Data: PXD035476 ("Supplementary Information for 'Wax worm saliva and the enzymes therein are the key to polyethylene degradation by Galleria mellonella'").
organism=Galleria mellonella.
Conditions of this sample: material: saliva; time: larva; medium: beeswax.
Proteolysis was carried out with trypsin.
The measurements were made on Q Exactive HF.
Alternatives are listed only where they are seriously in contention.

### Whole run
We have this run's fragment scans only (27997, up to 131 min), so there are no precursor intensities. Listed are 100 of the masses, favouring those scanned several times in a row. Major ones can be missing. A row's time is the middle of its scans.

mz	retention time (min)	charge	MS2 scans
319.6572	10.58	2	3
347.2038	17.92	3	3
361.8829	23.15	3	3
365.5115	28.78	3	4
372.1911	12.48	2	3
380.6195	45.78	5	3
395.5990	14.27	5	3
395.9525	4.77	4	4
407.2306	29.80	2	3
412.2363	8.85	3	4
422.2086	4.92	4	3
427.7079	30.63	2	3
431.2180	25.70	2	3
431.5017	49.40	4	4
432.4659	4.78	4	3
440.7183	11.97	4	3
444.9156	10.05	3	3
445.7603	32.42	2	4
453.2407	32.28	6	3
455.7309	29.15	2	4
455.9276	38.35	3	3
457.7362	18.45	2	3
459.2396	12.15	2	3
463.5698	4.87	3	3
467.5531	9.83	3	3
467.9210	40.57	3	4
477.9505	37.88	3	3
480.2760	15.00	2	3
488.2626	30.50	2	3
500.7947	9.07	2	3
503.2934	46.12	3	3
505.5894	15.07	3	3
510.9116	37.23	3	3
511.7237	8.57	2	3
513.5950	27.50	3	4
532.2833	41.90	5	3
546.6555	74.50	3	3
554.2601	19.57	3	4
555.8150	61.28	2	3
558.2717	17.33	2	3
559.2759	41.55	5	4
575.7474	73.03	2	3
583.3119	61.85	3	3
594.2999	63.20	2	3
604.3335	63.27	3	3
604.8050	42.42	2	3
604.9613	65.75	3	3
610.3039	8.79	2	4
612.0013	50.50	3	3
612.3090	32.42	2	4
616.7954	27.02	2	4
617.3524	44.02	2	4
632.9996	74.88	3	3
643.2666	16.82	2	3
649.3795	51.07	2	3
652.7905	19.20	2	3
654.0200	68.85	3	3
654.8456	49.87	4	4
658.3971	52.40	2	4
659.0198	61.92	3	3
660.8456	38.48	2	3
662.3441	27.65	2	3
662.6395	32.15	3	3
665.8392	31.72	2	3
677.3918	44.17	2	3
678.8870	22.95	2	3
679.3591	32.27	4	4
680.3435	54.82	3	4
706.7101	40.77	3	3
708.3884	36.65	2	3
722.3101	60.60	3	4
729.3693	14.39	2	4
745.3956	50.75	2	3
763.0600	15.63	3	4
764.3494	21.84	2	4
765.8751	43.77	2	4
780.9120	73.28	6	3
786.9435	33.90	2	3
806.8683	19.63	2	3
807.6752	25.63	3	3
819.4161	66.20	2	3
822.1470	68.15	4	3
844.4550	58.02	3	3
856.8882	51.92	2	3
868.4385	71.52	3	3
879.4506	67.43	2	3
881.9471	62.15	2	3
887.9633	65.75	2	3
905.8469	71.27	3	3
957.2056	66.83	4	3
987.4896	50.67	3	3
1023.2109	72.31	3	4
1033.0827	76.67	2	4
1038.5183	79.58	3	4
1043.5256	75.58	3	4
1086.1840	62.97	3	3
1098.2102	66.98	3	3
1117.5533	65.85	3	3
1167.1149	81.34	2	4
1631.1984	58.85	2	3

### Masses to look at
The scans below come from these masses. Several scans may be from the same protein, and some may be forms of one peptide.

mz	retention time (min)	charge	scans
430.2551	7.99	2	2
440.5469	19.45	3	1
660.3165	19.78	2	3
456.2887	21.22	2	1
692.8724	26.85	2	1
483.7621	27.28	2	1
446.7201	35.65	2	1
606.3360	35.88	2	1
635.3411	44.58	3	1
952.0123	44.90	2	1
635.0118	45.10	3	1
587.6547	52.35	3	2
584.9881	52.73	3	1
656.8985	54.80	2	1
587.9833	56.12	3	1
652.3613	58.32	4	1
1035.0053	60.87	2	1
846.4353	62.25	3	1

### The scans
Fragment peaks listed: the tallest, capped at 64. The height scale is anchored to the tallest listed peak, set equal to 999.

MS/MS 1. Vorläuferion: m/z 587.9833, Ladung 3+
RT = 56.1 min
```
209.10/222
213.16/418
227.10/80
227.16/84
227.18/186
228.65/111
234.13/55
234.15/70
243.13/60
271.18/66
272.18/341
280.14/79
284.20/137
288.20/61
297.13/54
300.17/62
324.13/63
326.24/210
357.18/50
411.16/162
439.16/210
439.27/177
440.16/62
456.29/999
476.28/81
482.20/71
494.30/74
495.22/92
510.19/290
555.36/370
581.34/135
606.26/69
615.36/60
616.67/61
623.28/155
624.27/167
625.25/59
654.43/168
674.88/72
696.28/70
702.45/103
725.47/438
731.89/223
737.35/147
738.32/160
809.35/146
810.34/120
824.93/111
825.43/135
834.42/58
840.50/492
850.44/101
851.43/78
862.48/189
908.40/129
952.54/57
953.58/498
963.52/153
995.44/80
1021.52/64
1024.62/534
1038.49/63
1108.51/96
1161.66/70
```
Proposed peptides: {"LWN(+0.98)DAHALDAVVPALR": "90%"}
Matched peaks:
y2: 288.20
y4: 456.29
y4++: 228.65
y5: 555.36
y6: 654.43
y7: 725.47
y8: 840.50
y9: 953.58
y10: 1024.62
y11++: 581.34
y14++: 731.89
y15++: 824.93
b2: 300.17
b6: 738.32
b7: 809.35
b10: 1108.51
y2-NH3: 271.18
y4-NH3: 439.27
a2: 272.18
int. AH: 209.10
int. AHA: 280.14
int. DAH: 324.13
y15++ isotope: 825.43

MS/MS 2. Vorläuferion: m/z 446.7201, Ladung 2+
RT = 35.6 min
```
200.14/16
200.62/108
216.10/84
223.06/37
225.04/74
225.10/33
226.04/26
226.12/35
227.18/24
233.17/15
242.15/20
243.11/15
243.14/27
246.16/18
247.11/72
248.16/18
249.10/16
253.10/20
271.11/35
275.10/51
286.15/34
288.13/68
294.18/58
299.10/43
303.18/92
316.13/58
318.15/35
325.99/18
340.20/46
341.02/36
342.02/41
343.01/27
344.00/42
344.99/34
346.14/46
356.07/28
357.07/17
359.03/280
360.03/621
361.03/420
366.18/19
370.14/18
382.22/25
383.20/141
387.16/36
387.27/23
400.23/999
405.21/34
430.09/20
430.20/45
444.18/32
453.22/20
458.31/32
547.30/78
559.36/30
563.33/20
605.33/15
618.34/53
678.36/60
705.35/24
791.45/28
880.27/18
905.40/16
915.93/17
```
Proposed peptides: {"(-17.03)-QYAFPGAR": "99%"}
Matched peaks:
y2: 246.16
y3: 303.18
y4: 400.23
y4++: 200.62
y5: 547.30
y6: 618.34
b2: 275.10
b3: 346.14
y3-NH3: 286.15
y4-H2O: 382.22
y4-NH3: 383.20
a2: 247.11
a3: 318.15
int. PGA: 226.12

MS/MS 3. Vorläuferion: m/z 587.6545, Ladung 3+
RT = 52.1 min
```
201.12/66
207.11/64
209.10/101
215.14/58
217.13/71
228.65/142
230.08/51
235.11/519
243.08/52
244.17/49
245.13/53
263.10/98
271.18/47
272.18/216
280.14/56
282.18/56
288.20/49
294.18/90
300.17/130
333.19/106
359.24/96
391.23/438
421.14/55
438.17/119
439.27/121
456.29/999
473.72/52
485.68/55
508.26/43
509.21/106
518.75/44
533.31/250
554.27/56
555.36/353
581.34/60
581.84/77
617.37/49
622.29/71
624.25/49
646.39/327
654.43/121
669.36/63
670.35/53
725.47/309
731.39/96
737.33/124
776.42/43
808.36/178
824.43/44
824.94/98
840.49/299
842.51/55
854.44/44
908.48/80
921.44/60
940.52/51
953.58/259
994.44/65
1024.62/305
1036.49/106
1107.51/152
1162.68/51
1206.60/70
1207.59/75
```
Relative to scan 1, this peptide measures about 0.99 Da lighter. Recurring here: scan 1's y4++, y5, y6, y7, y8, y9, y10 and y11++. Shifted by that mass, divided by the ion's charge: scan 1's b6 to 737.33, b7 to 808.36, b10 to 1107.51, y14++ to 731.39, y15++ to 824.43.
Proposed peptides: {"LWNDAHALDAVVPALR": "99%"}
Matched peaks:
y2: 288.20
y3: 359.24
y4: 456.29
y4++: 228.65
y5: 555.36
y6: 654.43
y7: 725.47
y8: 840.49
y9: 953.58
y10: 1024.62
y11++: 581.34
y14++: 731.39
y15++: 824.43
b2: 300.17
b6: 737.33
b7: 808.36
b8: 921.44
b9: 1036.49
b9++: 518.75
b10: 1107.51
b10++: 554.27
b11: 1206.60
y2-NH3: 271.18
y4-NH3: 439.27
a2: 272.18
int. AH: 209.10
int. ND: 230.08
int. AHA: 280.14
int. PAL: 282.18
int. NDAH: 438.17
y11++ isotope: 581.84

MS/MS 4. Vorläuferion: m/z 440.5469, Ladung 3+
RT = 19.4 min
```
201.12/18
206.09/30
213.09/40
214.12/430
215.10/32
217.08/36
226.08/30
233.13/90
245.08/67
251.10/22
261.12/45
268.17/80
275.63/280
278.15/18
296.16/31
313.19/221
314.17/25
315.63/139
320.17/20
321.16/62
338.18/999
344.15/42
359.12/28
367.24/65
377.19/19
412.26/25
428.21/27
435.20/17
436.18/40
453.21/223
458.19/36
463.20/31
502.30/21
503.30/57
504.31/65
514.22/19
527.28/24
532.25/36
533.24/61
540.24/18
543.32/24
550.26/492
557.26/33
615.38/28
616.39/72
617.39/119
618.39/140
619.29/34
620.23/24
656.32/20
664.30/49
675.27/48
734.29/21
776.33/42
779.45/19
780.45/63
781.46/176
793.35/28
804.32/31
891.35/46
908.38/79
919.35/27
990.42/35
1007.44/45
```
Proposed peptides: {"VNVVDENPDYR": "99%"}
Matched peaks:
y2: 338.18
y3: 453.21
y4: 550.26
y4++: 275.63
y5: 664.30
y6: 793.35
y7: 908.38
y8: 1007.44
b2: 214.12
b3: 313.19
b4: 412.26
b5: 527.28
b6: 656.32
y2-H2O: 320.17
y2-NH3: 321.16
y3-H2O: 435.20
y3-NH3: 436.18
y4-H2O: 532.25
y4-NH3: 533.24
y6-NH3: 776.33
y7-NH3: 891.35
y8-NH3: 990.42
b3-NH3: 296.16
int. PD: 213.09
int. VD: 215.10
int. DE-CO: 217.08
int. DE: 245.08
int. VVD: 314.17
int. VDE: 344.15
int. DEN: 359.12
int. NVVD: 428.21

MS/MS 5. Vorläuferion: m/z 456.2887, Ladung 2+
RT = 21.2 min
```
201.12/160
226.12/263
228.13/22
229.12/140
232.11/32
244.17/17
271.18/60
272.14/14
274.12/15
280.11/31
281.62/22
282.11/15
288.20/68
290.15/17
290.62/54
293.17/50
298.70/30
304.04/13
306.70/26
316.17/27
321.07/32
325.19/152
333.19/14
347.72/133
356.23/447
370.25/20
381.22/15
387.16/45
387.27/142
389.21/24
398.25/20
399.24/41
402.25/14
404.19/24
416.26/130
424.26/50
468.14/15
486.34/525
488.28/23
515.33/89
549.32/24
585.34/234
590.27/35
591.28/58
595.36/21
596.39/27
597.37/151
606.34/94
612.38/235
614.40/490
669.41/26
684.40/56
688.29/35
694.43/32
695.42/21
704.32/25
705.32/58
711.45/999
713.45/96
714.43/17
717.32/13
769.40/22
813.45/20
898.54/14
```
Proposed peptides: {"TVPQVVLR": "95%"}
Matched peaks:
y2: 288.20
y3: 387.27
y4: 486.34
y5: 614.40
y6: 711.45
y6++: 356.23
b2: 201.12
y2-NH3: 271.18
y3-NH3: 370.25
y5-NH3: 597.37
y6-NH3: 694.43
y6-NH3++: 347.72
int. PQ: 226.12
int. QV: 228.13
int. VPQ: 325.19
int. VPQV: 424.26
Likely co-fragmented peptide: VEVPVVDR, charge 2, m/z 456.76; its peaks: b2 229.12, y2 290.15, y3 389.21, y4 488.28, y5 585.34, y6 684.40, y7 813.45

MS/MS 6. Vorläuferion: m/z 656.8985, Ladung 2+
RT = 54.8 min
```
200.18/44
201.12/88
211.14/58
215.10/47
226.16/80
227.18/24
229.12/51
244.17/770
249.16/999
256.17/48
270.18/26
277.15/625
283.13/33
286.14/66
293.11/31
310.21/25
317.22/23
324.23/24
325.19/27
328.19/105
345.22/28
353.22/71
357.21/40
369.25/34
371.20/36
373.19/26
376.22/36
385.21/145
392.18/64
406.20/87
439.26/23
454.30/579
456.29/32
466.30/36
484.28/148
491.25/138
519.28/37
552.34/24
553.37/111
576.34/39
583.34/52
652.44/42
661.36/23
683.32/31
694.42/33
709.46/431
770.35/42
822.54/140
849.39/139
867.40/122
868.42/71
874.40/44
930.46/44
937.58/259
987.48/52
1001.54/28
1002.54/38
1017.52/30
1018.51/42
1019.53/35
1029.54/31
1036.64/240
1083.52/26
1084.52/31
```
Proposed peptides: {"YLVDIGVVPIPK": "99%"}
Matched peaks:
y2: 244.17
y4: 454.30
y5: 553.37
y6: 652.44
y7: 709.46
y8: 822.54
y9: 937.58
y10: 1036.64
b2: 277.15
b3: 376.22
b4: 491.25
b6: 661.36
y2-H2O: 226.16
a2: 249.16
int. DI-CO: 201.12
int. PI: 211.14
int. VD: 215.10
int. DI: 229.12
int. GVV: 256.17
int. IGV: 270.18
int. DIG: 286.14
int. VPI: 310.21
int. LVD: 328.19
int. GVVP: 353.22
int. IGVV: 369.25
int. VDIG: 385.21

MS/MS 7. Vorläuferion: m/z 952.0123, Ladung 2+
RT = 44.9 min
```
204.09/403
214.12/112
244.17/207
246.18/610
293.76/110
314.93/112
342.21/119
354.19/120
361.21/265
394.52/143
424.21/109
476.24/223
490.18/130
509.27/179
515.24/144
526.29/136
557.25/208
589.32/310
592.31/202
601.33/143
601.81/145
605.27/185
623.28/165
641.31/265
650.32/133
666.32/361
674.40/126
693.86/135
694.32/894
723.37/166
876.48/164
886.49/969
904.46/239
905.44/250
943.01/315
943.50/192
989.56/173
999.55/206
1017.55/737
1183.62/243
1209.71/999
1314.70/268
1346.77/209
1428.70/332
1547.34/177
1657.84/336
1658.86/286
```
Proposed peptides: {"APTTADHPILPSIIDDVK": "99%"}
Matched peaks:
y2: 246.18
y3: 361.21
y4: 476.24
y5: 589.32
y8: 886.49
y11: 1209.71
y12: 1346.77
b6: 557.25
b7: 694.32
b9: 904.46
b10: 1017.55
b10++: 509.27
b13: 1314.70
b16: 1657.84
b12-H2O: 1183.62
b12-H2O++: 592.31
a7: 666.32
prec-H2O++: 943.01
prec-NH3++: 943.50
int. PSIID: 526.29
int. PTTADH: 623.28
int. PSIIDD: 641.31

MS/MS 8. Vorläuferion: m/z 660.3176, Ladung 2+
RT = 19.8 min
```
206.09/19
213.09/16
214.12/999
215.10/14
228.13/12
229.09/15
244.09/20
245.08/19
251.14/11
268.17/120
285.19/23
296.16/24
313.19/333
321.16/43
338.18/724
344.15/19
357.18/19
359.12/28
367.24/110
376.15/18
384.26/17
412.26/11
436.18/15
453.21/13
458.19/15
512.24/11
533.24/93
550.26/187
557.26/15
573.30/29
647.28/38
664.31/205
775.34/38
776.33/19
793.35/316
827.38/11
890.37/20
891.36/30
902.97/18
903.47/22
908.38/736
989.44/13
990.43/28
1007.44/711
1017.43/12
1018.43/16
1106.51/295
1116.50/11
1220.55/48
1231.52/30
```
Same neutral mass as scan 4, in a different charge state and at about the same time. Recurring here: that scan's b4, y2, y3, y4, y5, y6, y7 and y8.
Proposed peptides: {"VNVVDENPDYR": "99%"}
Matched peaks:
y2: 338.18
y3: 453.21
y4: 550.26
y5: 664.31
y6: 793.35
y7: 908.38
y8: 1007.44
y9: 1106.51
y10: 1220.55
b2: 214.12
b3: 313.19
b4: 412.26
y2-NH3: 321.16
y3-NH3: 436.18
y4-NH3: 533.24
y5-NH3: 647.28
y6-H2O: 775.34
y7-H2O: 890.37
y8-H2O: 989.44
b3-NH3: 296.16
a3: 285.19
a4: 384.26
int. PD: 213.09
int. VD: 215.10
int. EN: 244.09
int. DE: 245.08
int. VDE: 344.15
int. DEN: 359.12
int. PDY: 376.15
int. VDEN: 458.19

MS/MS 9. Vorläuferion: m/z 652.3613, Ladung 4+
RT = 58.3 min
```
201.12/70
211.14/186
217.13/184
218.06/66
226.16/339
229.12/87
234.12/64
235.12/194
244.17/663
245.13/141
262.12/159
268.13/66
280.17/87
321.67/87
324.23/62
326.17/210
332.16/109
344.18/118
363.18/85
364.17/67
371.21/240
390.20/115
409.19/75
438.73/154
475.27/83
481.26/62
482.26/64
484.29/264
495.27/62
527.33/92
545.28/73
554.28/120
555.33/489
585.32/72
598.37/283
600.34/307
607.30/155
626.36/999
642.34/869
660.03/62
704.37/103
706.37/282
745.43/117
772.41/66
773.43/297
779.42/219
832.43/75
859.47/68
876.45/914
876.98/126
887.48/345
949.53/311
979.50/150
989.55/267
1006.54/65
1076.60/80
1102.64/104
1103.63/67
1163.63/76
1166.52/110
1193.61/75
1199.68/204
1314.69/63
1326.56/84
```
Proposed peptides: {"FPSPTVPKPIDIDPILPHPWSPR": "99%"}
Matched peaks:
y4: 545.28
y5: 642.34
y5++: 321.67
y6++: 390.20
y7: 876.45
y7++: 438.73
y8: 989.55
y8++: 495.27
y10: 1199.68
y10++: 600.34
y11: 1314.69
y15++: 876.98
y17+++: 660.03
b2: 245.13
b3: 332.16
b13++: 704.37
a2: 217.13
int. PIL: 324.23
int. PID: 326.17
int. PSPTV: 482.26
int. PIDID: 554.28
Likely co-fragmented peptide: RVDLAAFNFC(+57.02)GC(+57.02)GWPQHMLVPK, charge 4, m/z 651.57; its peaks: y2 244.17, b3 371.21, b4 484.29, b5 555.33, b6 626.36, b7 773.43, b8 887.48, y8 949.53

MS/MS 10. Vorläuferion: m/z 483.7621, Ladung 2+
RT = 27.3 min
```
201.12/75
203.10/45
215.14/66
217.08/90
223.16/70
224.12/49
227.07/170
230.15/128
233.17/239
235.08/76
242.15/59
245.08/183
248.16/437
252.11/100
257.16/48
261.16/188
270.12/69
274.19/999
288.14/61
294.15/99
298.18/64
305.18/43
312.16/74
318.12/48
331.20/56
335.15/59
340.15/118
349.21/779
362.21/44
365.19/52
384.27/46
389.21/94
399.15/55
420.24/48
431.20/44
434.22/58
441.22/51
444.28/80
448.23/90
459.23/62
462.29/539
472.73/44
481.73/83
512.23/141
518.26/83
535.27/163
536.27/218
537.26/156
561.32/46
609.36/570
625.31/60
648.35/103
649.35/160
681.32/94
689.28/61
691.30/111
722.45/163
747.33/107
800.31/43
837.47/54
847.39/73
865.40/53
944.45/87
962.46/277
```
Proposed peptides: {"EDLFITTK": "99%"}
Matched peaks:
y2: 248.16
y3: 349.21
y4: 462.29
y5: 609.36
y5++: 305.18
y6: 722.45
y7: 837.47
b2: 245.08
y2-H2O: 230.15
y3-H2O: 331.20
y4-H2O: 444.28
b2-H2O: 227.07
b3-H2O: 340.15
a2: 217.08
int. FIT: 362.21

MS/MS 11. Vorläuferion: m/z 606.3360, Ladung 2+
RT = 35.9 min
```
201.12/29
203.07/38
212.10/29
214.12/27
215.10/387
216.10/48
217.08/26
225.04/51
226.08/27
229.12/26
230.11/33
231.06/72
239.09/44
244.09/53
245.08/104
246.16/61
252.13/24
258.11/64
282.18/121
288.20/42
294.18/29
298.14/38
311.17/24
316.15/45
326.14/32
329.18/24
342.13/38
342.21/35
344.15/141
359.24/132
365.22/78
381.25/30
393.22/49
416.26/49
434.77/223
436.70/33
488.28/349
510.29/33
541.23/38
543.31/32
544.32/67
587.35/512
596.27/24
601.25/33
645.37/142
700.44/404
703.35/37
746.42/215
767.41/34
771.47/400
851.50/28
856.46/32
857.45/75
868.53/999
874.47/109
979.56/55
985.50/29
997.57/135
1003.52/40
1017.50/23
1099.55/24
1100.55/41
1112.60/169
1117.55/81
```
Proposed peptides: {"VDEPALVEIAR": "99%"}
Matched peaks:
y2: 246.16
y3: 359.24
y4: 488.28
y5: 587.35
y5++: 294.18
y6: 700.44
y7: 771.47
y8: 868.53
y8++: 434.77
y9: 997.57
y10: 1112.60
b2: 215.10
b3: 344.15
y6-NH3++: 342.21
y8-NH3: 851.50
y9-H2O: 979.56
b3-H2O: 326.14
a3: 316.15
int. VE-CO: 201.12
int. DE-CO: 217.08
int. VE: 229.12
int. DE: 245.08
int. PAL: 282.18
int. EPA: 298.14
int. DEP: 342.13
int. PALV: 381.25
int. PALVE: 510.29

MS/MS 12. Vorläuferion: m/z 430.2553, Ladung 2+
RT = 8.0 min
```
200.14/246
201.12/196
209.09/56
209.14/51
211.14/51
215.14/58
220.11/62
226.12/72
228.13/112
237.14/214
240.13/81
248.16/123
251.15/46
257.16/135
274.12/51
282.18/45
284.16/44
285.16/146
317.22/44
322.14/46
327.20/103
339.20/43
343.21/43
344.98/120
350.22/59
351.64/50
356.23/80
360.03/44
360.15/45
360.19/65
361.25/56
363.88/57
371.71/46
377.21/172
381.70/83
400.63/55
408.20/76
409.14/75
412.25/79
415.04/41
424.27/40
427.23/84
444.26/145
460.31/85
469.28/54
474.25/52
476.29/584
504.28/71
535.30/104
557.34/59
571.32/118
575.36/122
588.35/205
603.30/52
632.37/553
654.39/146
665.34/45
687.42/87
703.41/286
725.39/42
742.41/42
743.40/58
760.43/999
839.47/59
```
Proposed peptides: {"VGAGVVTTR": "99%"}
Matched peaks:
y3: 377.21
y4: 476.29
y5: 575.36
y6: 632.37
y7: 703.41
y8: 760.43
b3: 228.13
b4: 285.16
y3-NH3: 360.19
y5-H2O: 557.34
y8-NH3: 743.40
y8-H2O++: 371.71
a3: 200.14
a4: 257.16
int. VT: 201.12
int. AGVV: 327.20

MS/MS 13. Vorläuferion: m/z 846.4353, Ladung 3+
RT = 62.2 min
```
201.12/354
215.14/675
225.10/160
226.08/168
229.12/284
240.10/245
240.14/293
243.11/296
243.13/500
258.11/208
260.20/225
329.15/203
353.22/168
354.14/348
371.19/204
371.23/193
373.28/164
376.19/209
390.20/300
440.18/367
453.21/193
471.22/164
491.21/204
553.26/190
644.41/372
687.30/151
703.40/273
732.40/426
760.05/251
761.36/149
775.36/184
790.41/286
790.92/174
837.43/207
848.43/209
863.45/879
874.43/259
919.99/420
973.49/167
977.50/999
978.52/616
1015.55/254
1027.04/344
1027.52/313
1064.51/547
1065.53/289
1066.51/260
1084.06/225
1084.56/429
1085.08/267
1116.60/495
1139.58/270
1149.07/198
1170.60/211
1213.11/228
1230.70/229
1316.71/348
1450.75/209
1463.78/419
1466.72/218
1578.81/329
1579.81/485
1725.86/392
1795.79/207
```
Proposed peptides: {"IEQNVDIFDFSLTQQDRDLLK": "99%"}
Matched peaks:
y2: 260.20
y3: 373.28
y5: 644.41
y8: 1015.55
y9: 1116.60
y11: 1316.71
y12: 1463.78
y12++: 732.40
y13: 1578.81
y14: 1725.86
y14++: 863.45
y15++: 919.99
y16++: 977.50
y17++: 1027.04
y18++: 1084.06
b2: 243.13
b3: 371.19
y19-NH3++: 1139.58
a2: 215.14
int. SL: 201.12
int. DI: 229.12
int. EQ-H2O: 240.10
int. QN: 243.11
int. EQ: 258.11
int. NVD: 329.15
int. DIFD: 491.21
y18++ isotope: 1084.56
y13 isotope: 1579.81

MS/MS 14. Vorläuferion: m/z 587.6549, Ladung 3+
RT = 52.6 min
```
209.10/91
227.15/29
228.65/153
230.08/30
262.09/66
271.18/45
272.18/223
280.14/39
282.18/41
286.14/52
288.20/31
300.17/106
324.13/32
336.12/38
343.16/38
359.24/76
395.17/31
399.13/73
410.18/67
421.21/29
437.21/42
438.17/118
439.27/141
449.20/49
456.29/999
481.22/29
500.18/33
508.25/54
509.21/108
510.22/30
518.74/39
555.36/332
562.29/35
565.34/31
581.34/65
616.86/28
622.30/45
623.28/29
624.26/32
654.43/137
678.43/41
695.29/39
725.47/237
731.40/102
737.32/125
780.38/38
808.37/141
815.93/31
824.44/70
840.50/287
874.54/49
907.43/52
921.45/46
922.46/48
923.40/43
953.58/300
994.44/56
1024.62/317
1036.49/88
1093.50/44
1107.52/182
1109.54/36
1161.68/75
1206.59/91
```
The same precursor as scan 3. Recurring here: scan 3's y6, y7, y8, y9, y10, y11++, y14++ and y15++.
Proposed peptides: {"LWNDAHALDAVVPALR": "99%"}
Matched peaks:
y2: 288.20
y3: 359.24
y4: 456.29
y4++: 228.65
y5: 555.36
y6: 654.43
y7: 725.47
y8: 840.50
y9: 953.58
y10: 1024.62
y11: 1161.68
y11++: 581.34
y12++: 616.86
y14++: 731.40
y15++: 824.44
b2: 300.17
b7: 808.37
b9: 1036.49
b9++: 518.74
b10: 1107.52
b11: 1206.59
y2-NH3: 271.18
y4-NH3: 439.27
y15-NH3++: 815.93
a2: 272.18
a7: 780.38
int. AH: 209.10
int. ND: 230.08
int. AHA: 280.14
int. PAL: 282.18
int. DAV: 286.14
int. DAH: 324.13
int. DAHA: 395.17
int. HALD: 437.21
int. NDAH: 438.17

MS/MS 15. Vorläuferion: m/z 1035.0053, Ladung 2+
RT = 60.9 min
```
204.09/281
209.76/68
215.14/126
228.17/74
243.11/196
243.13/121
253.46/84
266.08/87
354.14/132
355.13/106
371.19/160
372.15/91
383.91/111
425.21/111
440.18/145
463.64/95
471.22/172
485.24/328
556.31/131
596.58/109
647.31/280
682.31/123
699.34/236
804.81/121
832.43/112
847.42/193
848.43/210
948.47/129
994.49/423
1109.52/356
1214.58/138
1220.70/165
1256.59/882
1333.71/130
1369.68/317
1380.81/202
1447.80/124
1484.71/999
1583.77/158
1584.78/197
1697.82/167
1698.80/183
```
Proposed peptides: {"IEQNVDIFDFSLTQQDR as its M+1 isotope": "99%"}
Matched peaks:
y5: 647.31
y7: 847.42
y8: 994.49
y9: 1109.52
y10: 1256.59
y11: 1369.68
y12: 1484.71
y13: 1583.77
y14: 1697.82
b2: 243.13
b3: 371.19
b4: 485.24
b6: 699.34
b6-NH3: 682.31
a2: 215.14
int. QN: 243.11
int. EQN-H2O: 354.14
int. EQN: 372.15
int. EQNV: 471.22
y7 isotope: 848.43
y13 isotope: 1584.78

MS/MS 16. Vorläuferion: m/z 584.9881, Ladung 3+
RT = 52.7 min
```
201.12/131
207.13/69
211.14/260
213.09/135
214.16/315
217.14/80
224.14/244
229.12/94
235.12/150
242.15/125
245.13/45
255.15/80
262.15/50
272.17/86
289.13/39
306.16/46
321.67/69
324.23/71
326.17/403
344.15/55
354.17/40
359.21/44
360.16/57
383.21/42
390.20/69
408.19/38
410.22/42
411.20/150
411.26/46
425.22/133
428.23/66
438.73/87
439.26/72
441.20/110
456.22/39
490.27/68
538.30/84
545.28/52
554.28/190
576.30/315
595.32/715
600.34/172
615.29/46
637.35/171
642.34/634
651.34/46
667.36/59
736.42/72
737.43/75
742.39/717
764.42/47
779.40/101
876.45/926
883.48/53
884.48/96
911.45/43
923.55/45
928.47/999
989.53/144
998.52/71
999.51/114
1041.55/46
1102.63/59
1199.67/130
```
Compared with scan 9, this peptide measures about 853.47 Da lighter. Recurring here: scan 9's y5, y5++, y6++, y7, y7++, y8, y10 and y10++.
Proposed peptides: {"PIDIDPILPHPWSPR": "99%"}
Matched peaks:
y2: 272.17
y3: 359.21
y4: 545.28
y5: 642.34
y5++: 321.67
y6: 779.40
y6++: 390.20
y7: 876.45
y7++: 438.73
y8: 989.53
y9: 1102.63
y10: 1199.67
y10++: 600.34
b2: 211.14
b3: 326.17
b5: 554.28
b6: 651.34
b7: 764.42
y2-NH3: 255.15
int. PIL: 324.23
int. DID: 344.15
int. DIDP: 441.20

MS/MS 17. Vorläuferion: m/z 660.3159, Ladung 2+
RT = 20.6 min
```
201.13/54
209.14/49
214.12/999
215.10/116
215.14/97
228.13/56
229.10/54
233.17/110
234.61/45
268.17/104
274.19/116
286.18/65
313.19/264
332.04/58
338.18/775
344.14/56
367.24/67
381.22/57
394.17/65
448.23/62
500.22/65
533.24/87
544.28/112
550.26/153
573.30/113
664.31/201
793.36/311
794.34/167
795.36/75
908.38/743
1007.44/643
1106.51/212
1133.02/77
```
The same neutral mass as scan 4, in a different charge state. Recurring here: scan 4's b2, b3, y2, y4, y5, y6, y7 and y8.
Proposed peptides: {"VNVVDENPDYR": "99%"}
Matched peaks:
y2: 338.18
y4: 550.26
y5: 664.31
y6: 793.36
y7: 908.38
y8: 1007.44
y9: 1106.51
b2: 214.12
b3: 313.19
y4-NH3: 533.24
int. VD: 215.10
int. VDE: 344.14

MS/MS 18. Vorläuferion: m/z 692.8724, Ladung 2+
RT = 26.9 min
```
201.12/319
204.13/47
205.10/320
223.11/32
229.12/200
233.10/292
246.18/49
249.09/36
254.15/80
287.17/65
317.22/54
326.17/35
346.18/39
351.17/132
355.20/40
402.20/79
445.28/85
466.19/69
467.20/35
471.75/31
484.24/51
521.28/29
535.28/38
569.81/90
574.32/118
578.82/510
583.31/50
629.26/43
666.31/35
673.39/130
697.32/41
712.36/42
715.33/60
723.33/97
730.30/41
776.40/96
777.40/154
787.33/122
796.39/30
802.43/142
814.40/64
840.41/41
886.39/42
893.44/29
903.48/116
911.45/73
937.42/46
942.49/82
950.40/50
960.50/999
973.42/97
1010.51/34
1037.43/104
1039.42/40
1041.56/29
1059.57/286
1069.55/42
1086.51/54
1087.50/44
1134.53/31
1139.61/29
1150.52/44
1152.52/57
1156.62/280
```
Proposed peptides: {"VEPVGTEVEQAVK": "99%"}
Matched peaks:
y2: 246.18
y3: 317.22
y4: 445.28
y5: 574.32
y6: 673.39
y7: 802.43
y8: 903.48
y9: 960.50
y10: 1059.57
y11: 1156.62
y11++: 578.82
b2: 229.12
b3: 326.17
b6: 583.31
b7: 712.36
y9-H2O: 942.49
y9-H2O++: 471.75
y10-H2O: 1041.56
y10-H2O++: 521.28
y11-H2O++: 569.81
a2: 201.12
int. PVG: 254.15
int. PVGT: 355.20
int. PVGTE: 484.24

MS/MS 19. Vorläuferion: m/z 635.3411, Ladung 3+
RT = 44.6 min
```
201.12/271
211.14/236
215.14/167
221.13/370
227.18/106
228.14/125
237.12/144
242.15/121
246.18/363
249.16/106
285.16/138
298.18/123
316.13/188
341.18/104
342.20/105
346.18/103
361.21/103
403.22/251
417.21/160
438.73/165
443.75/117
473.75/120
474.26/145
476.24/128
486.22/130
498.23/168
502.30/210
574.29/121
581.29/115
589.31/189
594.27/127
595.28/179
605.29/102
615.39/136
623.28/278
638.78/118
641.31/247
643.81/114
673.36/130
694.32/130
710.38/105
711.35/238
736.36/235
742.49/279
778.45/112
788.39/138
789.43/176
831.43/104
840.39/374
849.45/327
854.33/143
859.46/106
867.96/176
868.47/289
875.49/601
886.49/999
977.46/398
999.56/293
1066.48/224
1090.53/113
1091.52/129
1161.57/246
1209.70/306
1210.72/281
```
Proposed peptides: {"APTTADHPILPSIIDDVK as its M+1 isotope": "90%"}
Matched peaks:
y2: 246.18
y3: 361.21
y4: 476.24
y5: 589.31
y7: 789.43
y8: 886.49
y8++: 443.75
y9: 999.56
y11: 1209.70
y16++: 867.96
b7: 694.32
y8-H2O: 868.47
y16-NH3++: 859.46
a3: 242.15
int. LPS: 298.18
int. IID: 342.20
int. PTTAD: 486.22
int. PTTADH: 623.28
int. PSIIDD: 641.31

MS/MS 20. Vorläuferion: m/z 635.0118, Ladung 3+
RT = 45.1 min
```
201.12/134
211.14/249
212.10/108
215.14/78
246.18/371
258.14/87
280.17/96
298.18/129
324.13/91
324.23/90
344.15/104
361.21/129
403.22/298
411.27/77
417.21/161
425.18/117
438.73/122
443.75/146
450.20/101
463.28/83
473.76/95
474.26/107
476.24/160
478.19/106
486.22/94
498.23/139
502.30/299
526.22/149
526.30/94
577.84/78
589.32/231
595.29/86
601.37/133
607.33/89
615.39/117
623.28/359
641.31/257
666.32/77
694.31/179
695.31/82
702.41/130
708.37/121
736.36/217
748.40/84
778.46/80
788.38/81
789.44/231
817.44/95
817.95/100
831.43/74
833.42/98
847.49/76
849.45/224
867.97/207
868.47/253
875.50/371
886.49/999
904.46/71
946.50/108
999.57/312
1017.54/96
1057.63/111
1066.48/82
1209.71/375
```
Same neutral mass as scan 7, at another charge and at about the same time. The peaks in common include that scan's b9, b10, y2, y3, y4, y5, y8 and y11.
Proposed peptides: {"APTTADHPILPSIIDDVK": "99%"}
Matched peaks:
y2: 246.18
y3: 361.21
y4: 476.24
y5: 589.32
y6: 702.41
y7: 789.44
y8: 886.49
y8++: 443.75
y9: 999.57
y11: 1209.71
y15++: 817.44
y16++: 867.97
b7: 694.31
b9: 904.46
b10: 1017.54
y8-H2O: 868.47
int. LPS-H2O: 280.17
int. LPS: 298.18
int. ADH: 324.13
int. PIL: 324.23
int. IDD: 344.15
int. TADH: 425.18
int. PTTAD: 486.22
int. PTTADH: 623.28
int. PSIIDD: 641.31

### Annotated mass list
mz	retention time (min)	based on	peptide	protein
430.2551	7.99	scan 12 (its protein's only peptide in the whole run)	VGAGVVTTR	4-hydroxybutyrate coenzyme A transferase (A0A6J1WQP5) (rests on one peptide)
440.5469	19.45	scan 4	VNVVDENPDYR	Uncharacterized protein LOC113521978 isoform X1 (A0A6J1X8C2)
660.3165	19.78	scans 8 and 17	VNVVDENPDYR	Uncharacterized protein LOC113521978 isoform X1 (A0A6J1X8C2)
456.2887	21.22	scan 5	TVPQVVLR	Aldo-keto reductase AKR2E4-like (A0ABM3N0K6)
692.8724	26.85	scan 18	VEPVGTEVEQAVK	Aldo-keto reductase AKR2E4-like (A0ABM3N0K6)
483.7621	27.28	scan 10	EDLFITTK	Aldo-keto reductase AKR2E4-like (A0ABM3N0K6)
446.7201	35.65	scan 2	(-17.03)-QYAFPGAR	Uncharacterized protein LOC113521978 isoform X1 (A0A6J1X8C2)
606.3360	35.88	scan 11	VDEPALVEIAR	Aldo-keto reductase AKR2E4-like (A0ABM3N0K6)
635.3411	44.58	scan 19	APTTADHPILPSIIDDVK as its M+1 isotope	pro
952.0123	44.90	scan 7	APTTADHPILPSIIDDVK	pro
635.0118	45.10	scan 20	APTTADHPILPSIIDDVK	pro
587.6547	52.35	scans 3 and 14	LWNDAHALDAVVPALR	Aldo-keto reductase AKR2E4-like (A0ABM3N0K6)
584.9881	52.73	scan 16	PIDIDPILPHPWSPR	pro
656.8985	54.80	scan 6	YLVDIGVVPIPK	Aldo-keto reductase AKR2E4-like (A0ABM3N0K6)
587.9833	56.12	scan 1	LWN(+0.98)DAHALDAVVPALR	Aldo-keto reductase AKR2E4-like (A0ABM3N0K6)
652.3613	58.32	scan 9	FPSPTVPKPIDIDPILPHPWSPR	pro
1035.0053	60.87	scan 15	IEQNVDIFDFSLTQQDR as its M+1 isotope	Aldo-keto reductase AKR2E4-like (A0ABM3N0K6)
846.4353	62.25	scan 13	IEQNVDIFDFSLTQQDRDLLK	Aldo-keto reductase AKR2E4-like (A0ABM3N0K6)

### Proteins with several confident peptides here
- Scans 1, 3, 5, 6, 10, 11, 13, 14, 15 and 18: 8 peptides of Aldo-keto reductase AKR2E4-like (LOC113510498, A0ABM3N0K6). These scans cover residues 49-61, 98-121, 244-254, 259-278 and 285-305 of its 330 residues.
- Scans 2, 4, 8 and 17: 2 peptides of Uncharacterized protein LOC113521978 isoform X1 (LOC113521978, A0A6J1X8C2). These scans cover residues 21-31 and 110-117 of its 120 residues.
- Scans 7, 9, 16, 19 and 20: 3 peptides of Proline-rich protein (pro, C9WHZ7). These scans cover residues 60-77 and 132-154 of its 202 residues.